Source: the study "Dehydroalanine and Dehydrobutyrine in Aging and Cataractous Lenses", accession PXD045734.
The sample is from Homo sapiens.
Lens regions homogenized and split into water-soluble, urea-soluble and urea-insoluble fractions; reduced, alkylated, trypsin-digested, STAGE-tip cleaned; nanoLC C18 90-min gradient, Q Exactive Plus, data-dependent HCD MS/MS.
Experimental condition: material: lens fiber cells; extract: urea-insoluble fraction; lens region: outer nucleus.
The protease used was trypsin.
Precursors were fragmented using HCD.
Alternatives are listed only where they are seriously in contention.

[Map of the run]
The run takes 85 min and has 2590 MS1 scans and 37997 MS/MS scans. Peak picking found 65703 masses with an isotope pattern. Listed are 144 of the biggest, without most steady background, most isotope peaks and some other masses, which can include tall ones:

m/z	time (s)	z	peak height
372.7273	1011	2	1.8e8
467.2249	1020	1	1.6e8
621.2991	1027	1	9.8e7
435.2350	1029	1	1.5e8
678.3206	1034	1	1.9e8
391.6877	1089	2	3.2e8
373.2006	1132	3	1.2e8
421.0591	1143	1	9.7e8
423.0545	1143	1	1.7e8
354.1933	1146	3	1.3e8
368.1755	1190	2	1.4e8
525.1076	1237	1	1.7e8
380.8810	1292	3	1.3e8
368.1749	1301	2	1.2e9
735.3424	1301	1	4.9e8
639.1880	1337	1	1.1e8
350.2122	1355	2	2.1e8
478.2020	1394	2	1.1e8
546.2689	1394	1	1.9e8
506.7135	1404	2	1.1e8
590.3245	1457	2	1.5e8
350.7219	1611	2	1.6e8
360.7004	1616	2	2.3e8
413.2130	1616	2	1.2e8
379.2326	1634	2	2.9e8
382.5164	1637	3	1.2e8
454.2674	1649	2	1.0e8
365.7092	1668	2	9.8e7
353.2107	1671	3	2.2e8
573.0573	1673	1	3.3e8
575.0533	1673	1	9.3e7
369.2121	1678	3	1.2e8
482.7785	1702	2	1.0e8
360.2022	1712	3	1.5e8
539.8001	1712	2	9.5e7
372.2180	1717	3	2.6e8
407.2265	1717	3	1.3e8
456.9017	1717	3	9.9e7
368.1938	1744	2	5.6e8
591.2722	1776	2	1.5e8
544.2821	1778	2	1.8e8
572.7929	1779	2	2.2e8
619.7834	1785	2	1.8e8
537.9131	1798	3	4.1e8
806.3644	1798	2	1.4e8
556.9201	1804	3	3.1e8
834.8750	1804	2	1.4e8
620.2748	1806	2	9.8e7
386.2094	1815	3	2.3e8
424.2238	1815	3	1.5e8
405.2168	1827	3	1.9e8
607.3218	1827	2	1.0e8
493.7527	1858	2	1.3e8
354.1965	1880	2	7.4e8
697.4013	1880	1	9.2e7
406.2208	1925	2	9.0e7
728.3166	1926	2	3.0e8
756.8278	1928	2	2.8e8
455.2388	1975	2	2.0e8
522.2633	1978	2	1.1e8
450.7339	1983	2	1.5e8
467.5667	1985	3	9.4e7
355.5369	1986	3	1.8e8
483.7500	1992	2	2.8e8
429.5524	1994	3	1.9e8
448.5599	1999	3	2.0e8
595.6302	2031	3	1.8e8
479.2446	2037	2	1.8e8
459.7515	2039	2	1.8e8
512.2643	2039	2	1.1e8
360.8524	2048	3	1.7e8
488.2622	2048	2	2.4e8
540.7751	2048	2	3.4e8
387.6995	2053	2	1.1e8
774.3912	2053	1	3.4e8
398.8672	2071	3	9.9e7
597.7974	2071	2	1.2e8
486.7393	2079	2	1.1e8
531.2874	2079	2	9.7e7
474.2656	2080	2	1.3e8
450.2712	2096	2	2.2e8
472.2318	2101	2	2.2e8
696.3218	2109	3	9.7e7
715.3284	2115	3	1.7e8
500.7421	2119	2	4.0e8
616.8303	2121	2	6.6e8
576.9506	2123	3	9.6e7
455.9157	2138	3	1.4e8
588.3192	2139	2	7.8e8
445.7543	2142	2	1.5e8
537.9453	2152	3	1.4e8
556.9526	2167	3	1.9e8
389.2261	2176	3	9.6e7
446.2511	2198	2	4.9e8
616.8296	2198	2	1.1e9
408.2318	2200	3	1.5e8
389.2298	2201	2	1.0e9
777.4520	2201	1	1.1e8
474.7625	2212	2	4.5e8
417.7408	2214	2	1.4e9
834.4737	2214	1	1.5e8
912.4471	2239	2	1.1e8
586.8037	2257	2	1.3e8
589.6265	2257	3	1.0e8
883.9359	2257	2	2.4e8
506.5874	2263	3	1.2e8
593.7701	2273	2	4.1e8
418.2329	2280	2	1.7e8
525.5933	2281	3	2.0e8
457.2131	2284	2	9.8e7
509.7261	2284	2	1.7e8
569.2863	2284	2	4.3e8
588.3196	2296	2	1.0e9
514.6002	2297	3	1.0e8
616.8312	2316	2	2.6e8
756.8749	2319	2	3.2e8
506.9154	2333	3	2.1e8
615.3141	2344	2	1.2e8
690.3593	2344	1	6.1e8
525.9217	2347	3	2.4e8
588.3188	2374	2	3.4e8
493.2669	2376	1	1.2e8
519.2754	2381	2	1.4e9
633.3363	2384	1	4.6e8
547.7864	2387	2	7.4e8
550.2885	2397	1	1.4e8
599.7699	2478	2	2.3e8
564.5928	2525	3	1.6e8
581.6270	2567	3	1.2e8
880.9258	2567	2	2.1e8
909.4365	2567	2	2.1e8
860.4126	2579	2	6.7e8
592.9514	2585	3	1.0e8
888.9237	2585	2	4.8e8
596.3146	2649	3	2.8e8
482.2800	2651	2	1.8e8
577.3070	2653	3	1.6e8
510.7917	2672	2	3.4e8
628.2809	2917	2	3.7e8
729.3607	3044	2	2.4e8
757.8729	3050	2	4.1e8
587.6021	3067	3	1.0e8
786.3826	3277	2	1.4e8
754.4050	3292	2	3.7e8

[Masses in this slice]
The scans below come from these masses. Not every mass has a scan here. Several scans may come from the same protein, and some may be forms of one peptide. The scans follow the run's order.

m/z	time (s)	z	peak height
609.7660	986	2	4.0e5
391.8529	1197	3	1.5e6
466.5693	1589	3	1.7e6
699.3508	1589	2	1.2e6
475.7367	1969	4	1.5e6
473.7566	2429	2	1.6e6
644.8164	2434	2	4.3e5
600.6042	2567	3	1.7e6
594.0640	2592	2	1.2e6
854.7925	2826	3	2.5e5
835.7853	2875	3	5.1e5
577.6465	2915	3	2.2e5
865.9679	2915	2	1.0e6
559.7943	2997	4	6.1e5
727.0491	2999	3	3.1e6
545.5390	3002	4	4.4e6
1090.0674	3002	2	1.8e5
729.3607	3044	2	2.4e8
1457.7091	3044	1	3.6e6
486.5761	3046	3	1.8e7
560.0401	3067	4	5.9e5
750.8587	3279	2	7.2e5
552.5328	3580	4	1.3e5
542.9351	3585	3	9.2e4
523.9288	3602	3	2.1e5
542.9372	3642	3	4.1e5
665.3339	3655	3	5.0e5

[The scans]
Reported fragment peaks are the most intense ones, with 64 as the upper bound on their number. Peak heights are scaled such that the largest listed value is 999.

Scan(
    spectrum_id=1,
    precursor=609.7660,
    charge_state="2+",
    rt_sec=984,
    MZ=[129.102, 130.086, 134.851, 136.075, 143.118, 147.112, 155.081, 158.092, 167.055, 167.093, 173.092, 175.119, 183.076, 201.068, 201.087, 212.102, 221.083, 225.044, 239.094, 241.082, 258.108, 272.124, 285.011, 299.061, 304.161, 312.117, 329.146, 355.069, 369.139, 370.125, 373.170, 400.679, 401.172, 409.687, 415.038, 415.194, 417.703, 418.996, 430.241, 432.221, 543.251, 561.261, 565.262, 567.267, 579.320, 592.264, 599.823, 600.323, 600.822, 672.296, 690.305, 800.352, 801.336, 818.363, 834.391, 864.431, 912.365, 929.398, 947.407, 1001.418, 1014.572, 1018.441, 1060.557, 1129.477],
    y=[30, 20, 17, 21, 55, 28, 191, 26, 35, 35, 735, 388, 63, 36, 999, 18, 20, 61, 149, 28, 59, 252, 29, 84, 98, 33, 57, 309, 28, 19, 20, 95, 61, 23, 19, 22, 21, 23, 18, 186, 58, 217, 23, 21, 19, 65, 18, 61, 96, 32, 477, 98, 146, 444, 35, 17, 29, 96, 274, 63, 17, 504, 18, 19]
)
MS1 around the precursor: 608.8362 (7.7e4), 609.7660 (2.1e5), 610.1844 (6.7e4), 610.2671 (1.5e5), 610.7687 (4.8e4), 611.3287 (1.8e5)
Top candidate: AQ(+0.98)AEQEEQER, 98%
From: MAP7 domain-containing protein 1 (MAP7D1, Q3KQU3)
Annotation: 158.092 = y1-NH3; 173.092 = a2; 175.119 = y1; 183.076 = b2-H2O; 201.087 = b2; 258.108 = int EQ; 272.124 = b3; 304.161 = y2; 329.146 = int AEQ; 400.679 = y6-H2O++; 409.687 = y6++; 415.194 = y3-NH3; 432.221 = y3; 543.251 = y4-H2O; 561.261 = y4; 672.296 = y5-H2O; 690.305 = y5; 800.352 = y6-H2O; 801.336 = y6-NH3; 818.363 = y6; 929.398 = y7-H2O; 947.407 = y7; 1001.418 = y8-NH3; 1018.441 = y8; 1129.477 = y9-H2O

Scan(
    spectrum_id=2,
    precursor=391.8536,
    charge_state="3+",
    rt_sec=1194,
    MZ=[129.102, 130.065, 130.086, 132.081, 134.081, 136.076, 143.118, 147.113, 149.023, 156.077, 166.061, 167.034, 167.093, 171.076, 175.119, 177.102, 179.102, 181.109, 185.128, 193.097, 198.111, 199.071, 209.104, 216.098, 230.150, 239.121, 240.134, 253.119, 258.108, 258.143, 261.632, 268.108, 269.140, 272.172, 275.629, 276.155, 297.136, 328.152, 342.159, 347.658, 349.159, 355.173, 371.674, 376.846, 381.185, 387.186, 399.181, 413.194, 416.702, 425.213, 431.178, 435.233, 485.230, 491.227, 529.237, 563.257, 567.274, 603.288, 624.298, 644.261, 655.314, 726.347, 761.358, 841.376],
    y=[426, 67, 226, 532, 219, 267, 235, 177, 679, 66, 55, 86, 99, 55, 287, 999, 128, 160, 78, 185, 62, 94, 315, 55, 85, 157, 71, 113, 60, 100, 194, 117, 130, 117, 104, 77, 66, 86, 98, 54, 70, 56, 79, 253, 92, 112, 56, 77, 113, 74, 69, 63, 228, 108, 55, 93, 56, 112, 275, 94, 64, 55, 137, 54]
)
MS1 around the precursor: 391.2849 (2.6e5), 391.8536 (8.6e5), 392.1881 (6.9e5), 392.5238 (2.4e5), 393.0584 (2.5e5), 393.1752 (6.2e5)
Top candidate: no reliable match

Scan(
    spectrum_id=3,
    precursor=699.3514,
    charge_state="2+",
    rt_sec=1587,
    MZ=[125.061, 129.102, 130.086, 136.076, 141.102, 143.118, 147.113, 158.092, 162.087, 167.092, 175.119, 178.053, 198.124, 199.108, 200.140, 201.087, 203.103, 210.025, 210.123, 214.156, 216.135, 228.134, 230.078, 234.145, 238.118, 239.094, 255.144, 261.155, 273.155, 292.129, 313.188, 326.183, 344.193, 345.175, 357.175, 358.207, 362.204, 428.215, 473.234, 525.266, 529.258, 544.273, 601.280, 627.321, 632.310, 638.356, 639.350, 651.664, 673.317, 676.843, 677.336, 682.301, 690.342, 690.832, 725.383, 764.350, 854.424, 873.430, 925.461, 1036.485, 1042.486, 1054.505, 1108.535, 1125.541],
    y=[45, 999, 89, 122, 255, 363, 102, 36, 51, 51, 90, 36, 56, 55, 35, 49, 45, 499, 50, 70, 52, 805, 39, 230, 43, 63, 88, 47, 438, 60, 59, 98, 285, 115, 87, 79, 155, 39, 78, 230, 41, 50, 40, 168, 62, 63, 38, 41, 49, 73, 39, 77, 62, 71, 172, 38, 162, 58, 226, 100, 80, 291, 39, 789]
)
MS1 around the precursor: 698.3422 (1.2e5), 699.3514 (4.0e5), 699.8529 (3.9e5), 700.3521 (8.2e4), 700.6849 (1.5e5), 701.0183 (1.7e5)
Top candidate: (+57.02)-SKAEAESLYQSK, 85%
From: Keratin, type II cytoskeletal 1 (KRT1, P04264) (or a close relative), a common contaminant
Annotation: 129.102 = y1-H2O; 130.086 = y1-NH3; 136.076 = imm(Y); 147.113 = y1; 200.140 = int KA; 201.087 = int AE; 216.135 = y2-H2O; 234.145 = y2; 255.144 = b2-H2O; 273.155 = b2; 292.129 = int YQ; 326.183 = b3-H2O; 344.193 = b3; 345.175 = y3-NH3; 362.204 = y3; 428.215 = b8-H2O++; 473.234 = b4; 525.266 = y4; 544.273 = b5; 627.321 = y11++; 638.356 = y5; 673.317 = b6; 690.342 = prec-H2O++; 690.832 = prec-NH3++; 725.383 = y6; 854.424 = y7; 873.430 = b8; 925.461 = y8; 1036.485 = b9; 1054.505 = y9; 1125.541 = y10

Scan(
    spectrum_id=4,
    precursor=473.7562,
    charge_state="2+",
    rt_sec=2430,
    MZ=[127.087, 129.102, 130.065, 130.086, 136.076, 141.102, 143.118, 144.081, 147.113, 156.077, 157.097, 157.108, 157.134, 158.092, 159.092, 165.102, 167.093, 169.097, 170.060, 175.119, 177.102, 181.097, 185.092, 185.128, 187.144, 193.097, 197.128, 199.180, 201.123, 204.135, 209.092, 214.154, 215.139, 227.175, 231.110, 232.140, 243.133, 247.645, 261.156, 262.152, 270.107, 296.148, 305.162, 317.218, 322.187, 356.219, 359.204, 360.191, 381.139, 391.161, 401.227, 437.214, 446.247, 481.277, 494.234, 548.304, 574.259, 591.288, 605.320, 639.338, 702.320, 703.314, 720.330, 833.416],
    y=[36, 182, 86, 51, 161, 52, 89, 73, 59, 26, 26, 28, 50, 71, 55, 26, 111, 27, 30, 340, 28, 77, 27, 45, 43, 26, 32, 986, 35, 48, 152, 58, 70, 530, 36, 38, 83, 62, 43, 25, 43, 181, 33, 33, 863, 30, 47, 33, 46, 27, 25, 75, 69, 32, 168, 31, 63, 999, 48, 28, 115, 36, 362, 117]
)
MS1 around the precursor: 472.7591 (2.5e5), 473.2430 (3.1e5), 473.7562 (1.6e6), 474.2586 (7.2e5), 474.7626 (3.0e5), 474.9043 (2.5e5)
Top candidate: LLEPGDFR, 99%
From: Beta-crystallin B1 (CRYBB1, P53674)
Annotation: 157.108 = y1-H2O; 158.092 = y1-NH3; 175.119 = y1; 199.180 = a2; 215.139 = int LE-CO; 227.175 = b2; 243.133 = int LE; 270.107 = int PGD; 296.148 = y5++; 305.162 = y2-NH3; 322.187 = y2; 356.219 = b3; 437.214 = y3; 494.234 = y4; 574.259 = y5-NH3; 591.288 = y5; 702.320 = y6-H2O; 720.330 = y6; 833.416 = y7

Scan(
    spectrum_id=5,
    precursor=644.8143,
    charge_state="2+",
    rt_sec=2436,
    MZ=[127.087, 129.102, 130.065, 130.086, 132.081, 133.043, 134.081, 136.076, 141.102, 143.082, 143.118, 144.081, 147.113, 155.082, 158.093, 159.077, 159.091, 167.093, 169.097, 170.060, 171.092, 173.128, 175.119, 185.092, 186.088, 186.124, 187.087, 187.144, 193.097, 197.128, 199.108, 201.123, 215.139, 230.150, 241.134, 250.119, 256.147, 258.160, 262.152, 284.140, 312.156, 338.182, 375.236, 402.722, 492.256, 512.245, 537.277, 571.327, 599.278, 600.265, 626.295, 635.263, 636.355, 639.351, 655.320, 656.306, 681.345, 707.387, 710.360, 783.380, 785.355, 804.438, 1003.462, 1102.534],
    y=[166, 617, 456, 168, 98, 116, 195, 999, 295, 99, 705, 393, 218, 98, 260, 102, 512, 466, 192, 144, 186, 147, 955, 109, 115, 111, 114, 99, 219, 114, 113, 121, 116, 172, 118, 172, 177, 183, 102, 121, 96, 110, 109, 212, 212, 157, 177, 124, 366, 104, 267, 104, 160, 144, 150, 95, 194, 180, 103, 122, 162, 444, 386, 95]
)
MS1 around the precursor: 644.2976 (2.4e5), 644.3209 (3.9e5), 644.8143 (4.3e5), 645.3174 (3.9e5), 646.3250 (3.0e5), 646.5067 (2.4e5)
Top candidate: WVGYQYPGYR, 99%
From: Beta-crystallin B1 (CRYBB1, P53674) (or a close relative)
Annotation: 136.076 = imm(Y); 158.093 = y1-NH3; 159.091 = imm(W); 175.119 = y1; 258.160 = a2; 338.182 = y2; 492.256 = y4; 655.320 = y5; 783.380 = y6; 1003.462 = y8; 1102.534 = y9

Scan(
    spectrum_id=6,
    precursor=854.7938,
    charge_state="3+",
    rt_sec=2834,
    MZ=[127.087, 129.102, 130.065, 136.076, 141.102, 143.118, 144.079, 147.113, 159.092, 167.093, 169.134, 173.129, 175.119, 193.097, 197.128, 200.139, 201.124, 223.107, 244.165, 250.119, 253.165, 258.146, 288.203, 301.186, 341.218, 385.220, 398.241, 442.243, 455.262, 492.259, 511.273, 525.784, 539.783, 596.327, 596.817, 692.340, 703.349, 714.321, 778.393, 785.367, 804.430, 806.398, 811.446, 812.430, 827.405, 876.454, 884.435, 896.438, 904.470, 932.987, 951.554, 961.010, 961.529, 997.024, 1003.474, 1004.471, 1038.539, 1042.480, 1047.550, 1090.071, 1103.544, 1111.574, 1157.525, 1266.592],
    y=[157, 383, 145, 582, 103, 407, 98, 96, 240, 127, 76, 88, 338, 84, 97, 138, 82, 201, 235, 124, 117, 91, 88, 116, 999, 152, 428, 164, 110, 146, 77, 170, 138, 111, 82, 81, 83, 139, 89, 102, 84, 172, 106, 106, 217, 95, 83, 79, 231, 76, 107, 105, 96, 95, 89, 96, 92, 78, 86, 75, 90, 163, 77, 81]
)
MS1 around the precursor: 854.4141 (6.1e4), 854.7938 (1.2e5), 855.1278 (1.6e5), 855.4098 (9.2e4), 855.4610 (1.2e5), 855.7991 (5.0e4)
Top candidate: LRDK(+114.03)QWHLEGSFPVLATEPPK, 50%
From: Beta-crystallin B1 (CRYBB1, P53674), if the peptide is right
Annotation: 127.087 = b2-NH3++; 129.102 = y1-H2O; 147.113 = y1; 159.092 = imm(W); 244.165 = y2; 253.165 = b2-NH3; 341.218 = y3; 385.220 = b3; 539.783 = b7++; 596.327 = b8++; 806.398 = b12++; 811.446 = y15++; 904.470 = b14++; 951.554 = y9; 961.010 = b15++; 1038.539 = b17-NH3++; 1111.574 = b18++

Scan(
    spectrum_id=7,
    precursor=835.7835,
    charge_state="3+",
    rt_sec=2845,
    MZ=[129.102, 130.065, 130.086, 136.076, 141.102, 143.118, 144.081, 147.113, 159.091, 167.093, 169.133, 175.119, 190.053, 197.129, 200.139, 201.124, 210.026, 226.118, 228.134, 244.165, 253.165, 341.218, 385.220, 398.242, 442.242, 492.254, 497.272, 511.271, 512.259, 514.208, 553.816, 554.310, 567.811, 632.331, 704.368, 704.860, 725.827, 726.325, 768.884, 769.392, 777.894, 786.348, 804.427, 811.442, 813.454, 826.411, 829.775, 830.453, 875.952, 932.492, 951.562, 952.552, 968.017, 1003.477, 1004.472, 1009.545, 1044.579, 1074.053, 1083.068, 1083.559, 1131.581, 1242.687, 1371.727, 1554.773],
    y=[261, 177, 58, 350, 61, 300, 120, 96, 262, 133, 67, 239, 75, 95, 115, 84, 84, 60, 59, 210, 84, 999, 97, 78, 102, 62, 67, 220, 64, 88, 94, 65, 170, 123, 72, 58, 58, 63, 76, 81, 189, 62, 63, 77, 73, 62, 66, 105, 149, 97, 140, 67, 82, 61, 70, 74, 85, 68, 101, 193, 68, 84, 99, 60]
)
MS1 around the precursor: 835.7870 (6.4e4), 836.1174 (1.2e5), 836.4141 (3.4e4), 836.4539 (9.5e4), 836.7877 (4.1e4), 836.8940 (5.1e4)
Top candidate: LRDKQWH(+57.02)LEGSFPVLATEPPK, 25% / LRDK(+57.02)QWHLEGSFPVLATEPPK, 25% / LRD(+57.02)KQWHLEGSFPVLATEPPK, 15%
The doubt is over which residue is modified.
From: Beta-crystallin B1 (CRYBB1, P53674), if the peptide is right
Annotation for the leading candidate: 129.102 = y1-H2O; 130.086 = y1-NH3; 147.113 = y1; 159.091 = imm(W); 169.133 = int PV-CO; 197.129 = int PV; 244.165 = y2; 253.165 = b2-NH3; 341.218 = y3; 385.220 = b3; 511.271 = b7++; 567.811 = b8++; 632.331 = b9++; 704.368 = b11++; 768.884 = b12-H2O++; 769.392 = b12-NH3++; 777.894 = b12++; 826.411 = b13++; 829.775 = prec-H2O+++; 875.952 = b14++; 932.492 = b15++; 951.562 = y9; 968.017 = b16++; 1009.545 = b17-H2O++; 1074.053 = b18-H2O++; 1083.068 = b18++; 1131.581 = b19++; 1242.687 = y12; 1371.727 = y13; 1554.773 = b12

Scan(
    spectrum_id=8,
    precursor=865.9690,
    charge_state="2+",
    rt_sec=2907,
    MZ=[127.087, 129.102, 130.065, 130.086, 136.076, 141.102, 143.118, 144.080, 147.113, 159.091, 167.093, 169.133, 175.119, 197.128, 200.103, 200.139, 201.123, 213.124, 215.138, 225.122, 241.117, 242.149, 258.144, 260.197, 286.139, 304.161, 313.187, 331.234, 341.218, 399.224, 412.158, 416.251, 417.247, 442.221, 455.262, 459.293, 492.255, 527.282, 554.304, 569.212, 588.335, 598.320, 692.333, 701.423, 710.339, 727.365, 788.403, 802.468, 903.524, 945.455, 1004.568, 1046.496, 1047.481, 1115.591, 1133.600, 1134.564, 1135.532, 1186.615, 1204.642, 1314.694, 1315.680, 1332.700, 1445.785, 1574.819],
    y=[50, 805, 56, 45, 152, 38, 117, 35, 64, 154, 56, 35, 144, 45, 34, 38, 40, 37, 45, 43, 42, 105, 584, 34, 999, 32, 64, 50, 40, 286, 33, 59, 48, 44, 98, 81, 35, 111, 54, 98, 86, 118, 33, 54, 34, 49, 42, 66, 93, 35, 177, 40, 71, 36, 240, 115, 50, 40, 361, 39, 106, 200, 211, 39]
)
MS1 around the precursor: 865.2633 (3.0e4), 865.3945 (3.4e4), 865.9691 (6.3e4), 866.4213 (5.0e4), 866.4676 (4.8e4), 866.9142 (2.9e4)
Top candidate: VEGLQAQ(+0.98)ALYPWRAK, 90%
From: Intersectin-1 (ITSN1, Q15811)
Annotation: 129.102 = y1-H2O; 130.086 = y1-NH3; 136.076 = imm(Y); 147.113 = y1; 159.091 = imm(W); 200.103 = int QA; 200.139 = y2-H2O; 201.123 = a2; 242.149 = int LQ; 258.144 = a3; 286.139 = b3; 313.187 = int LQA; 399.224 = b4; 527.282 = b5; 598.320 = b6; 710.339 = b7-NH3; 727.365 = b7; 1004.568 = y8; 1133.600 = y9; 1204.642 = y10; 1315.680 = y11-NH3; 1332.700 = y11; 1445.785 = y12

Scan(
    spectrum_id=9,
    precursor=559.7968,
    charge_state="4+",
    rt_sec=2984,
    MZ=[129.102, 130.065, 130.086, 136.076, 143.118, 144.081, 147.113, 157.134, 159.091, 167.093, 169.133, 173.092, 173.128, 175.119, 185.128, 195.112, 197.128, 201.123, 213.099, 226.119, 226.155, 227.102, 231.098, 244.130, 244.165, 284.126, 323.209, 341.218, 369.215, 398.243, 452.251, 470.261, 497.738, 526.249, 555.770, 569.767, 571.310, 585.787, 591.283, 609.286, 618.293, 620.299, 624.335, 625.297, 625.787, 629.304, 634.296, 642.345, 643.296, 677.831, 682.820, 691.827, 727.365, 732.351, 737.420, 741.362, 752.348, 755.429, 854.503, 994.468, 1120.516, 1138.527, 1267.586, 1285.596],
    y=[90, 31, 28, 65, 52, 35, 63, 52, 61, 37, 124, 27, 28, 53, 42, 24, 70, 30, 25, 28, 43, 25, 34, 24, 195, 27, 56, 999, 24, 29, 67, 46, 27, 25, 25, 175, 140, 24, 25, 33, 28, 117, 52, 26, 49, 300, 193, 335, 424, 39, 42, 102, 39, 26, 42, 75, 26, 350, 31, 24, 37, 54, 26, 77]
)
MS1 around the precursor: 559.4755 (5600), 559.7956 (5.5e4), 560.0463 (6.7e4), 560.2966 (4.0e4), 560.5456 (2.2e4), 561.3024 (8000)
Top candidate: DKQWH(+57.02)LEGSFPVLATEPPK, 65%
From: Beta-crystallin B1 (CRYBB1, P53674), if the peptide is right
Annotation: 129.102 = y1-H2O; 130.086 = y1-NH3; 147.113 = y1; 157.134 = int LA-CO; 159.091 = imm(W); 169.133 = int PV-CO; 173.092 = int AT; 185.128 = int LA; 195.112 = int PP; 197.128 = int PV; 226.119 = b2-H2O; 226.155 = y2-H2O; 227.102 = b2-NH3; 231.098 = int TE; 244.130 = b2; 244.165 = y2; 323.209 = y3-H2O; 341.218 = y3; 369.215 = y7-H2O++; 452.251 = y4-H2O; 470.261 = y4; 497.738 = b7++; 526.249 = b8++; 569.767 = b9++; 571.310 = y5; 624.335 = y6-H2O; 634.296 = b10-H2O++; 642.345 = y6; 643.296 = b10++; 682.820 = b11-H2O++; 691.827 = b11++; 732.351 = b12-H2O++; 737.420 = y7-H2O; 741.362 = b12++; 752.348 = b5; 755.429 = y7; 854.503 = y8; 994.468 = b7; 1120.516 = b9-H2O; 1138.527 = b9; 1267.586 = b10-H2O; 1285.596 = b10

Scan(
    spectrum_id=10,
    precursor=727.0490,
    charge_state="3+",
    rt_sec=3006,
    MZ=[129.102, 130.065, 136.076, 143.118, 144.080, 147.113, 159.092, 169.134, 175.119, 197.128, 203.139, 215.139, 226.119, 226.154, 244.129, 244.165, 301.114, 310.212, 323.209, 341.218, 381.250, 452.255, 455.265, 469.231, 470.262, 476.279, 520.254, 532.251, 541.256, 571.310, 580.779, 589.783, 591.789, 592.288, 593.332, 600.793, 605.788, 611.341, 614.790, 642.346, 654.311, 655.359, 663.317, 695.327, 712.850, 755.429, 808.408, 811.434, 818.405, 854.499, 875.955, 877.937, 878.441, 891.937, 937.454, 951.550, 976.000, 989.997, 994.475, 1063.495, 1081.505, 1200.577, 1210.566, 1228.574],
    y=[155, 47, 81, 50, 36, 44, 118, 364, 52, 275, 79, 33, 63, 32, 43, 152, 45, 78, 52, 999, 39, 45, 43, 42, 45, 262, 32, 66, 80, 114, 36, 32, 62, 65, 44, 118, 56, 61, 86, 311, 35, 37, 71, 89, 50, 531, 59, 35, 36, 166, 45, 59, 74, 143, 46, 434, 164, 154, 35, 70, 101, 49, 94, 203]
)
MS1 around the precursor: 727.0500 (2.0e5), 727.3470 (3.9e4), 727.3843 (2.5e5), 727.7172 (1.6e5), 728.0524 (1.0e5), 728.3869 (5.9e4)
Top candidate: DKQWHLEGSFPVLATEPPK, 99%
From: Beta-crystallin B1 (CRYBB1, P53674)
Annotation: 129.102 = y1-H2O; 147.113 = y1; 159.092 = imm(W); 169.134 = int PV-CO; 197.128 = int PV; 226.119 = b2-H2O; 226.154 = y2-H2O; 244.129 = b2; 244.165 = y2; 310.212 = int PVL; 323.209 = y3-H2O; 341.218 = y3; 381.250 = int PVLA; 452.255 = y4-H2O; 469.231 = b7++; 470.262 = y4; 476.279 = y9++; 532.251 = b9-H2O++; 541.256 = b9++; 571.310 = y5; 593.332 = y11++; 605.788 = b10-H2O++; 611.341 = int PVLATE; 614.790 = b10++; 642.346 = y6; 654.311 = b11-H2O++; 663.317 = b11++; 695.327 = b5; 712.850 = b12++; 755.429 = y7; 808.408 = b6; 811.434 = y15++; 854.499 = y8; 937.454 = b7; 951.550 = y9; 994.475 = b8; 1063.495 = b9-H2O; 1081.505 = b9; 1200.577 = a10; 1210.566 = b10-H2O; 1228.574 = b10

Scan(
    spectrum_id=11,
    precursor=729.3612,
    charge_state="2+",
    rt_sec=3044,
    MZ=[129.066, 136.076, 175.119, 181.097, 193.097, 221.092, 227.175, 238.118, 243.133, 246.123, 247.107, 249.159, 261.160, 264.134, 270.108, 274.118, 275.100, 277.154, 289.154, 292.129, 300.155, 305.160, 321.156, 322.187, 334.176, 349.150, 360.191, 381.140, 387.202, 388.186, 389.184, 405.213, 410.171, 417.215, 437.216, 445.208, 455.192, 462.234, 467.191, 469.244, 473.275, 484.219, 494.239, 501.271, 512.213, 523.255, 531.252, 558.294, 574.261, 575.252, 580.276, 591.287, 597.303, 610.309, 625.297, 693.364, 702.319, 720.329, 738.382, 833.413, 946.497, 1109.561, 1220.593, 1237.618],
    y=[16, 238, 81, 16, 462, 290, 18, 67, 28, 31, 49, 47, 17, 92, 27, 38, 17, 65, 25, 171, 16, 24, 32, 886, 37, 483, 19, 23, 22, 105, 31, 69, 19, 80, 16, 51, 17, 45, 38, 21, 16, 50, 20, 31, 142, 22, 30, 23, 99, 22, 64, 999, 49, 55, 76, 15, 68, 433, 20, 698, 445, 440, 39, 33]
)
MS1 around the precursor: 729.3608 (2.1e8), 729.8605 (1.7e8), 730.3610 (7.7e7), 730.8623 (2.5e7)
Compared with scan 4, this peptide measures about 511.21 Da heavier. Recurring here: scan 4's y1, y2, y3, y4, y5, y6 and y7. Moved by the same mass: scan 4's b2 to 738.382 (b6 here).
Top candidate: GYQYLLEPGDFR, 99%
From: Beta-crystallin B1 (CRYBB1, P53674)
Annotation: 136.076 = imm(Y); 175.119 = y1; 193.097 = a2; 221.092 = b2; 227.175 = int LL; 243.133 = int LE; 249.159 = int YL-CO; 264.134 = int YQ-CO; 270.108 = int PGD; 277.154 = int YL; 292.129 = int YQ; 305.160 = y2-NH3; 321.156 = a3; 322.187 = y2; 349.150 = b3; 405.213 = int QYL; 437.216 = y3; 455.192 = int YQY; 484.219 = a4; 494.239 = y4; 512.213 = b4; 574.261 = y5-NH3; 591.287 = y5; 597.303 = a5; 610.309 = y10-H2O++; 625.297 = b5; 702.319 = y6-H2O; 720.329 = y6; 738.382 = b6; 833.413 = y7; 946.497 = y8; 1109.561 = y9; 1220.593 = y10-NH3; 1237.618 = y10

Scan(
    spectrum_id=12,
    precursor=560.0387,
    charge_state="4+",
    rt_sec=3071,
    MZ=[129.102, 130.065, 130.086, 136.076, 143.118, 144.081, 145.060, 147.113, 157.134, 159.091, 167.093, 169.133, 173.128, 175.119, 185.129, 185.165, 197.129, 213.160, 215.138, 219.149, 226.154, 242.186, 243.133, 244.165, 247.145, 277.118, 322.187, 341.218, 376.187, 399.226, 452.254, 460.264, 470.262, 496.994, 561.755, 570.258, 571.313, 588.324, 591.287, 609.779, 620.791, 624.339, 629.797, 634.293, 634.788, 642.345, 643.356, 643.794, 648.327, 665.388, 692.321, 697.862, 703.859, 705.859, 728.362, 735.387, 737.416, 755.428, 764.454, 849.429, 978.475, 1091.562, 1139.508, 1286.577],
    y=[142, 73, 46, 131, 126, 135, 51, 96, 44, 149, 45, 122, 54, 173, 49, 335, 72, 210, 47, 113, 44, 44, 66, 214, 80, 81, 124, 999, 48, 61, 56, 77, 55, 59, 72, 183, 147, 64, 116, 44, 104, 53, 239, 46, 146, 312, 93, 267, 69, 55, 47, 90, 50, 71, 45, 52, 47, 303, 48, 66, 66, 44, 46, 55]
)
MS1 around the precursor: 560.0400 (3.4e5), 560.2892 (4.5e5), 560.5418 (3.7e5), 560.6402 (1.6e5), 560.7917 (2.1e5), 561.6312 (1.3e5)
Compared with scan 10, the neutral mass is about 58.00 Da heavier. Shared peaks include scan 10's y1, y2, y3, y4, y5, y6 and y7. Shifted by that mass, divided by the ion's charge: that scan's b9 to 1139.508, b9++ to 570.258, b10 to 1286.577, b10++ to 643.794, b11++ to 692.321.
Top candidate: DK(+58.01)QWHLEGSFPVLATEPPK, 65%
From: Beta-crystallin B1 (CRYBB1, P53674), if the peptide is right
Annotation: 129.102 = y1-H2O; 130.086 = y1-NH3; 145.060 = int GS; 147.113 = y1; 157.134 = int LA-CO; 159.091 = imm(W); 169.133 = int PV-CO; 185.129 = int LA; 185.165 = int VL-CO; 197.129 = int PV; 213.160 = int VL; 215.138 = int LE-CO; 226.154 = y2-H2O; 243.133 = int LE; 244.165 = y2; 341.218 = y3; 452.254 = y4-H2O; 470.262 = y4; 570.258 = b9++; 571.313 = y5; 624.339 = y6-H2O; 634.788 = b10-H2O++; 642.345 = y6; 643.794 = b10++; 692.321 = b11++; 737.416 = y7-H2O; 755.428 = y7; 1139.508 = b9; 1286.577 = b10

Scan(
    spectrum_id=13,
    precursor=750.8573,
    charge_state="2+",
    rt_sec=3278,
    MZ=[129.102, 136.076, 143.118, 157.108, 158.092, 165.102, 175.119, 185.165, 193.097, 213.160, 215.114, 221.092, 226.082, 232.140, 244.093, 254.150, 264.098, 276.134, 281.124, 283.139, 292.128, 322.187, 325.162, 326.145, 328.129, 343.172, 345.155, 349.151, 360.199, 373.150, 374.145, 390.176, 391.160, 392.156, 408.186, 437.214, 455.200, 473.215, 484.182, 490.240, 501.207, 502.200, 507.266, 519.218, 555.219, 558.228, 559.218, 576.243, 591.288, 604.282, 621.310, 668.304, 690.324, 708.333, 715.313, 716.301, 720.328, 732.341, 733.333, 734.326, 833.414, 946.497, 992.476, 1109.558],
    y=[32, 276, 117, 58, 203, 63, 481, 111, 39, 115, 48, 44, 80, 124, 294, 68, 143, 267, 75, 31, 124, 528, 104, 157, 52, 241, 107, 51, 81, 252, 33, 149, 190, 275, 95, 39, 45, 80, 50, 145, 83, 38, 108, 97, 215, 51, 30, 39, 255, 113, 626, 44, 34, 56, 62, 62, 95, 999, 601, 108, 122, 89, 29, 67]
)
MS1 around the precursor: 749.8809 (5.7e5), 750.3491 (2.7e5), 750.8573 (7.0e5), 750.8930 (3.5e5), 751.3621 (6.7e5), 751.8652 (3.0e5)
Relative to scan 11, this peptide measures about 42.99 Da heavier. Shared peaks include that scan's y1, y2, y3, y5, y6, y7, y8 and y9. Moved by the same mass: that scan's b4 to 555.219, b5 to 668.304.
Top candidate: (+43.01)-GYQYLLEPGDFR, 85%
From: Beta-crystallin B1 (CRYBB1, P53674)
Annotation: 136.076 = imm(Y); 157.108 = y1-H2O; 158.092 = y1-NH3; 175.119 = y1; 264.098 = b2; 322.187 = y2; 374.145 = b3-H2O; 392.156 = b3; 437.214 = y3; 555.219 = b4; 591.288 = y5; 668.304 = b5; 720.328 = y6; 833.414 = y7; 946.497 = y8; 1109.558 = y9

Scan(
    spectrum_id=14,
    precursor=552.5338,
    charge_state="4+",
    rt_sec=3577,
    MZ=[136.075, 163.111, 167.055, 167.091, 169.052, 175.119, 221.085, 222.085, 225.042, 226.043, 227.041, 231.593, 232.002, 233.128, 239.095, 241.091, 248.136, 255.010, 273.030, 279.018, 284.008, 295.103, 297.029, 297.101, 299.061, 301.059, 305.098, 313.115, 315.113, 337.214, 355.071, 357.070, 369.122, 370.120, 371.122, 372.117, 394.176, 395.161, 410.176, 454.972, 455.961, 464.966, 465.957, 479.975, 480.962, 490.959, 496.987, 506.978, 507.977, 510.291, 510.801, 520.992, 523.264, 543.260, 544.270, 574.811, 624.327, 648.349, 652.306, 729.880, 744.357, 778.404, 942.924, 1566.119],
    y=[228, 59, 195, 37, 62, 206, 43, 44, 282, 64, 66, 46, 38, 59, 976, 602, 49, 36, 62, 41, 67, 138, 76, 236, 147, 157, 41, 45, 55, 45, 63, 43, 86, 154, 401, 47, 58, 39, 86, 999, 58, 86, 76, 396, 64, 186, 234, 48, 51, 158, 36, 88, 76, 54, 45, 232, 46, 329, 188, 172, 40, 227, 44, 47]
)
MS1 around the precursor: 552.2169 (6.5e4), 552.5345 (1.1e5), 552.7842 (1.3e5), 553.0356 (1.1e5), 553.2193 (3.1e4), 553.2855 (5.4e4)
Top candidate: (+57.02)-THNLEPYFESFINNLRR, 55% / TH(+57.02)NLEPYFESFINNLRR, 15%
The doubt is over which residue is modified.
From: Keratin, type II cytoskeletal 1 (KRT1, P04264) (or a close relative), a common contaminant, if the peptide is right
Annotation for the leading candidate: 136.075 = imm(Y); 175.119 = y1; 410.176 = b3; 510.291 = y8++; 523.264 = b4; 574.811 = y9++; 648.349 = y10++; 652.306 = b5; 729.880 = y11++; 778.404 = y12++

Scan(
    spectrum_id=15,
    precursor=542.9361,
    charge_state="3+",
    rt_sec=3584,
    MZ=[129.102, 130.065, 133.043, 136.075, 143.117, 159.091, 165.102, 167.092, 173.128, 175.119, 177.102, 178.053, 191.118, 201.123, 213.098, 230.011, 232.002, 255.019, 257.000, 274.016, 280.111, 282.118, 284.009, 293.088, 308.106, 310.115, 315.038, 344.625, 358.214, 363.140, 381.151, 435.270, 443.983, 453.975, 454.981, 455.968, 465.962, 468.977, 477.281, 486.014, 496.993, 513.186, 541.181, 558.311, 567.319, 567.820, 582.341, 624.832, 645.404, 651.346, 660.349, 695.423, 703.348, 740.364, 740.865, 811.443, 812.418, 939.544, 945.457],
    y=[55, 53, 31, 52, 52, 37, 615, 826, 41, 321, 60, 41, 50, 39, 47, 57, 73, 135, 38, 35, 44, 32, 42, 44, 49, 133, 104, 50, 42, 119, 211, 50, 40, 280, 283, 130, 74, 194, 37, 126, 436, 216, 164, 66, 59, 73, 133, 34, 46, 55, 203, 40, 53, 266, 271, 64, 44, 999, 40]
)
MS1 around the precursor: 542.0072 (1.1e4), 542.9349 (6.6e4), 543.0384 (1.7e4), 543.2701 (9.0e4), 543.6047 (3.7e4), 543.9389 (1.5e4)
Top candidate: FC(+57.02)ADH(+57.02)PFLFFIR, 75%
From: Serpin B8 (SERPINB8, P50452) (or a close relative), if the peptide is right
Annotation: 133.043 = imm(C(cam)); 175.119 = y1; 280.111 = a2; 308.106 = b2; 344.625 = b5++; 358.214 = int PFL; 381.151 = int ADH(+57.02); 435.270 = y3; 541.181 = int C(+57.02)ADH(+57.02); 567.319 = y8++; 567.820 = y8++ isotope; 582.341 = y4; 624.832 = y9++; 651.346 = y10-H2O++; 660.349 = y10++; 695.423 = y5; 740.364 = y11++; 740.865 = y11++ isotope; 939.544 = y7

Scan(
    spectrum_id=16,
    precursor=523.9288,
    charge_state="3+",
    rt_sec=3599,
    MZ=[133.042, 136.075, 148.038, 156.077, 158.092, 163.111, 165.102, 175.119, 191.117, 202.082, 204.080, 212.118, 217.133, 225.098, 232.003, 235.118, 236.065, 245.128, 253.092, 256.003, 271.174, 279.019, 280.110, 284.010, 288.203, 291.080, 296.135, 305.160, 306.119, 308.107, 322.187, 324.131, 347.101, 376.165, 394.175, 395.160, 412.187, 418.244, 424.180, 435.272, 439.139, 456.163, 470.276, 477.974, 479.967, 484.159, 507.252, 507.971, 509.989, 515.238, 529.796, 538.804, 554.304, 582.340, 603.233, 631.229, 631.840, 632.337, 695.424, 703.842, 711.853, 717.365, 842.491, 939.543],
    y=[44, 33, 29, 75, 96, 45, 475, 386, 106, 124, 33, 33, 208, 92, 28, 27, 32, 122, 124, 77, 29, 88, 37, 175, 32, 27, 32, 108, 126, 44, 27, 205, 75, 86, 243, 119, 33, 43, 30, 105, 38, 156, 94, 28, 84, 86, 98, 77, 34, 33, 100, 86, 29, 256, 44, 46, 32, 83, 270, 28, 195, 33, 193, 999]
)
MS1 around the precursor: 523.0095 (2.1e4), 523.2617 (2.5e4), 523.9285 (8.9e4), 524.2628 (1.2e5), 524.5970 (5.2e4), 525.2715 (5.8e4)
Top candidate: FC(+57.02)ADHPFLFFIR, 99%
From: Serpin B8 (SERPINB8, P50452) (or a close relative)
Annotation: 133.042 = imm(C(cam)); 158.092 = y1-NH3; 175.119 = y1; 217.133 = int PF-CO; 225.098 = int DH-CO; 235.118 = int HP; 245.128 = int PF; 253.092 = int DH; 271.174 = y2-NH3; 280.110 = a2; 288.203 = y2; 308.107 = b2; 324.131 = int ADH; 347.101 = int C(+57.02)AD; 418.244 = y3-NH3; 435.272 = y3; 470.276 = y7++; 484.159 = int C(+57.02)ADH; 538.804 = y8++; 582.340 = y4; 603.233 = a5; 631.229 = b5; 631.840 = y10++; 695.424 = y5; 711.853 = y11++; 842.491 = y6; 939.543 = y7

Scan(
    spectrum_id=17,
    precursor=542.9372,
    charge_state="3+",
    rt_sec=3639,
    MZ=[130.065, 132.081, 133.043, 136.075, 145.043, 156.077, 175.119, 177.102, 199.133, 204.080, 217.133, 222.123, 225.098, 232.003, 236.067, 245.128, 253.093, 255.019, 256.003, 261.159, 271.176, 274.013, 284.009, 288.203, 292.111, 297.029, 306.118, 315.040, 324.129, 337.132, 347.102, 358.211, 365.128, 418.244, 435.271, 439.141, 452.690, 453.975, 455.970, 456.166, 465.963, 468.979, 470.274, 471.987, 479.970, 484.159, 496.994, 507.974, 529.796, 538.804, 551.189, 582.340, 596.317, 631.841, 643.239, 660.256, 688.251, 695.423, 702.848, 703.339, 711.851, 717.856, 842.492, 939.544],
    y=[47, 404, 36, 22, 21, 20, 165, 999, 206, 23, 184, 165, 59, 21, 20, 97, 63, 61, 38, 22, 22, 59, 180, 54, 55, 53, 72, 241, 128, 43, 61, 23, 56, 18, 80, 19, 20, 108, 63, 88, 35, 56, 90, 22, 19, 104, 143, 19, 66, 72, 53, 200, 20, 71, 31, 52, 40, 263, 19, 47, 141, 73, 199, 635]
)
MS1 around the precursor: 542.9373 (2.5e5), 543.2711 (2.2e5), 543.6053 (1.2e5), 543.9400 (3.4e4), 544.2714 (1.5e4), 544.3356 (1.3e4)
Against scan 16, the neutral mass is about 57.03 Da heavier. Shared peaks include scan 16's y4, y5, y6, y7, y7++, y8++, y10++ and y11++. Shifted by that mass: scan 16's b2 to 365.128, b5 to 688.251.
Top candidate: (+57.02)-FC(+57.02)ADHPFLFFIR, 90%
From: Serpin B8 (SERPINB8, P50452) (or a close relative)
Annotation: 133.043 = imm(C(cam)); 175.119 = y1; 177.102 = a1; 217.133 = int PF-CO; 225.098 = int DH-CO; 245.128 = int PF; 253.093 = int DH; 261.159 = int FL; 271.176 = y2-NH3; 288.203 = y2; 324.129 = int ADH; 337.132 = a2; 347.102 = int C(+57.02)AD; 358.211 = int PFL; 365.128 = b2; 418.244 = y3-NH3; 435.271 = y3; 470.274 = y7++; 484.159 = int C(+57.02)ADH; 538.804 = y8++; 551.189 = b4; 582.340 = y4; 596.317 = y9++; 631.841 = y10++; 660.256 = a5; 688.251 = b5; 695.423 = y5; 702.848 = y11-H2O++; 703.339 = y11-NH3++; 711.851 = y11++; 842.492 = y6; 939.544 = y7

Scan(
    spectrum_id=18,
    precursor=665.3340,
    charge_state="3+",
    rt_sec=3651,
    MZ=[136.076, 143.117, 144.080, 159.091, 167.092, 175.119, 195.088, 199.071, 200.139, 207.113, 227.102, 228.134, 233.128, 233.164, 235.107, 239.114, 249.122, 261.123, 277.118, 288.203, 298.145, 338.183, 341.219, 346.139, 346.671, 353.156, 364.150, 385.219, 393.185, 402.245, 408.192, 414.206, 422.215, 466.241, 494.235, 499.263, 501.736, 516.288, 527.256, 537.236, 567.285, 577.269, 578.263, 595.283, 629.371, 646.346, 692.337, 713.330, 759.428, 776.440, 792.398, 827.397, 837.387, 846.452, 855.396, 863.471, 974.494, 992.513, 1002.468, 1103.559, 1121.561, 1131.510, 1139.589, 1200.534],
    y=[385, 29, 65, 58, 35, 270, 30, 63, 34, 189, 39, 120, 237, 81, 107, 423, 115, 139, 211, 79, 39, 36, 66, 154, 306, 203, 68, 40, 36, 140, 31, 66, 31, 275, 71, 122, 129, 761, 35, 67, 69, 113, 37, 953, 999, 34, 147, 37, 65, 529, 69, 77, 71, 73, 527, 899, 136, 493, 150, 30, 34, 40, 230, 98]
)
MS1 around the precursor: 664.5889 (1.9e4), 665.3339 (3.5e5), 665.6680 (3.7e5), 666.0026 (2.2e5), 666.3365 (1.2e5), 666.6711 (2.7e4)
Top candidate: THNLEPYFESFINNLR, 99%
From: Keratin, type II cytoskeletal 1 (KRT1, P04264) (or a close relative), a common contaminant
Annotation: 136.076 = imm(Y); 175.119 = y1; 200.139 = int NL-CO; 207.113 = int SF-CO; 227.102 = int EP; 228.134 = int NL; 233.128 = int PY-CO; 235.107 = int SF; 239.114 = b2; 249.122 = int FE-CO; 261.123 = int PY; 277.118 = int FE; 288.203 = y2; 298.145 = b5++; 346.139 = int FES-H2O; 346.671 = b6++; 353.156 = b3; 364.150 = int FES; 385.219 = y3-NH3; 402.245 = y3; 408.192 = int PYF; 466.241 = b4; 494.235 = int HNLE; 499.263 = y4-NH3; 501.736 = b8++; 516.288 = y4; 537.236 = int EPYF; 567.285 = a5; 577.269 = b5-H2O; 595.283 = b5; 629.371 = y5; 692.337 = b6; 776.440 = y6; 837.387 = b7-H2O; 846.452 = y7-NH3; 855.396 = b7; 863.471 = y7; 992.513 = y8; 1002.468 = b8; 1131.510 = b9; 1139.589 = y9; 1200.534 = b10-H2O

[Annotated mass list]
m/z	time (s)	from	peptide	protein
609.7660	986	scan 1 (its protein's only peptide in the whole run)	AQ(+0.98)AEQEEQER	MAP7D1 (rests on one peptide)
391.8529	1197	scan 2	unassigned	-
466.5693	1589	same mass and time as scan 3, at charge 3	(+57.02)-SKAEAESLYQSK	KRT1 (or a close relative), a contaminant
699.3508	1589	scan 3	(+57.02)-SKAEAESLYQSK	KRT1 (or a close relative), a contaminant
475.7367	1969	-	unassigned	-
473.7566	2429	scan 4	LLEPGDFR	CRYBB1
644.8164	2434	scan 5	WVGYQYPGYR	CRYBB1 (or a close relative)
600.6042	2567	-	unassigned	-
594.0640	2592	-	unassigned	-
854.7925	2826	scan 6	LRDK(+114.03)QWHLEGSFPVLATEPPK (uncertain)	CRYBB1, if the peptide is right
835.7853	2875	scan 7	LRDKQWH(+57.02)LEGSFPVLATEPPK (only a guess)	CRYBB1, if the peptide is right
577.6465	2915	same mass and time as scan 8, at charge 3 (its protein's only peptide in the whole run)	VEGLQAQ(+0.98)ALYPWRAK	ITSN1 (rests on one peptide)
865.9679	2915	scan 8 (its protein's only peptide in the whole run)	VEGLQAQ(+0.98)ALYPWRAK	ITSN1 (rests on one peptide)
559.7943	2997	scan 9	DKQWH(+57.02)LEGSFPVLATEPPK (uncertain)	CRYBB1, if the peptide is right
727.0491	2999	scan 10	DKQWHLEGSFPVLATEPPK	CRYBB1
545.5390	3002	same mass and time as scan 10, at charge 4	DKQWHLEGSFPVLATEPPK	CRYBB1
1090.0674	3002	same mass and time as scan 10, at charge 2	DKQWHLEGSFPVLATEPPK	CRYBB1
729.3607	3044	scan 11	GYQYLLEPGDFR	CRYBB1
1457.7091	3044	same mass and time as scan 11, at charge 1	GYQYLLEPGDFR	CRYBB1
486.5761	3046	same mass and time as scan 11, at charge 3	GYQYLLEPGDFR	CRYBB1
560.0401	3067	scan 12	DK(+58.01)QWHLEGSFPVLATEPPK (uncertain)	CRYBB1, if the peptide is right
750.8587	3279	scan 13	(+43.01)-GYQYLLEPGDFR	CRYBB1
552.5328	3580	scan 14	(+57.02)-THNLEPYFESFINNLRR (uncertain)	KRT1 (or a close relative), a contaminant, if the peptide is right
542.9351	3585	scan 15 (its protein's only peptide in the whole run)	FC(+57.02)ADH(+57.02)PFLFFIR (uncertain)	SERPINB8 (or a close relative), if the peptide is right (rests on one peptide)
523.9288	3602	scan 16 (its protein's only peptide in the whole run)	FC(+57.02)ADHPFLFFIR	SERPINB8 (or a close relative) (rests on one peptide)
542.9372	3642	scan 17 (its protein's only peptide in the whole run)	(+57.02)-FC(+57.02)ADHPFLFFIR	SERPINB8 (or a close relative) (rests on one peptide)
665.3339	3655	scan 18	THNLEPYFESFINNLR	KRT1 (or a close relative), a contaminant

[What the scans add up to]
- Scans 3 and 18: 2 peptides of Keratin, type II cytoskeletal 1 (KRT1, P04264), a common contaminant. These scans cover residues 224-239 and 365-376 of its 644 residues. Scan 14 may belong here too.
- Scans 4, 5, 10, 11 and 13: 4 peptides of Beta-crystallin B1 (CRYBB1, P53674). These scans cover residues 193-214 and 234-252 of its 252 residues. 1 of the peptides could also come from a close relative. Scans 6, 7, 9 and 12 may belong here too.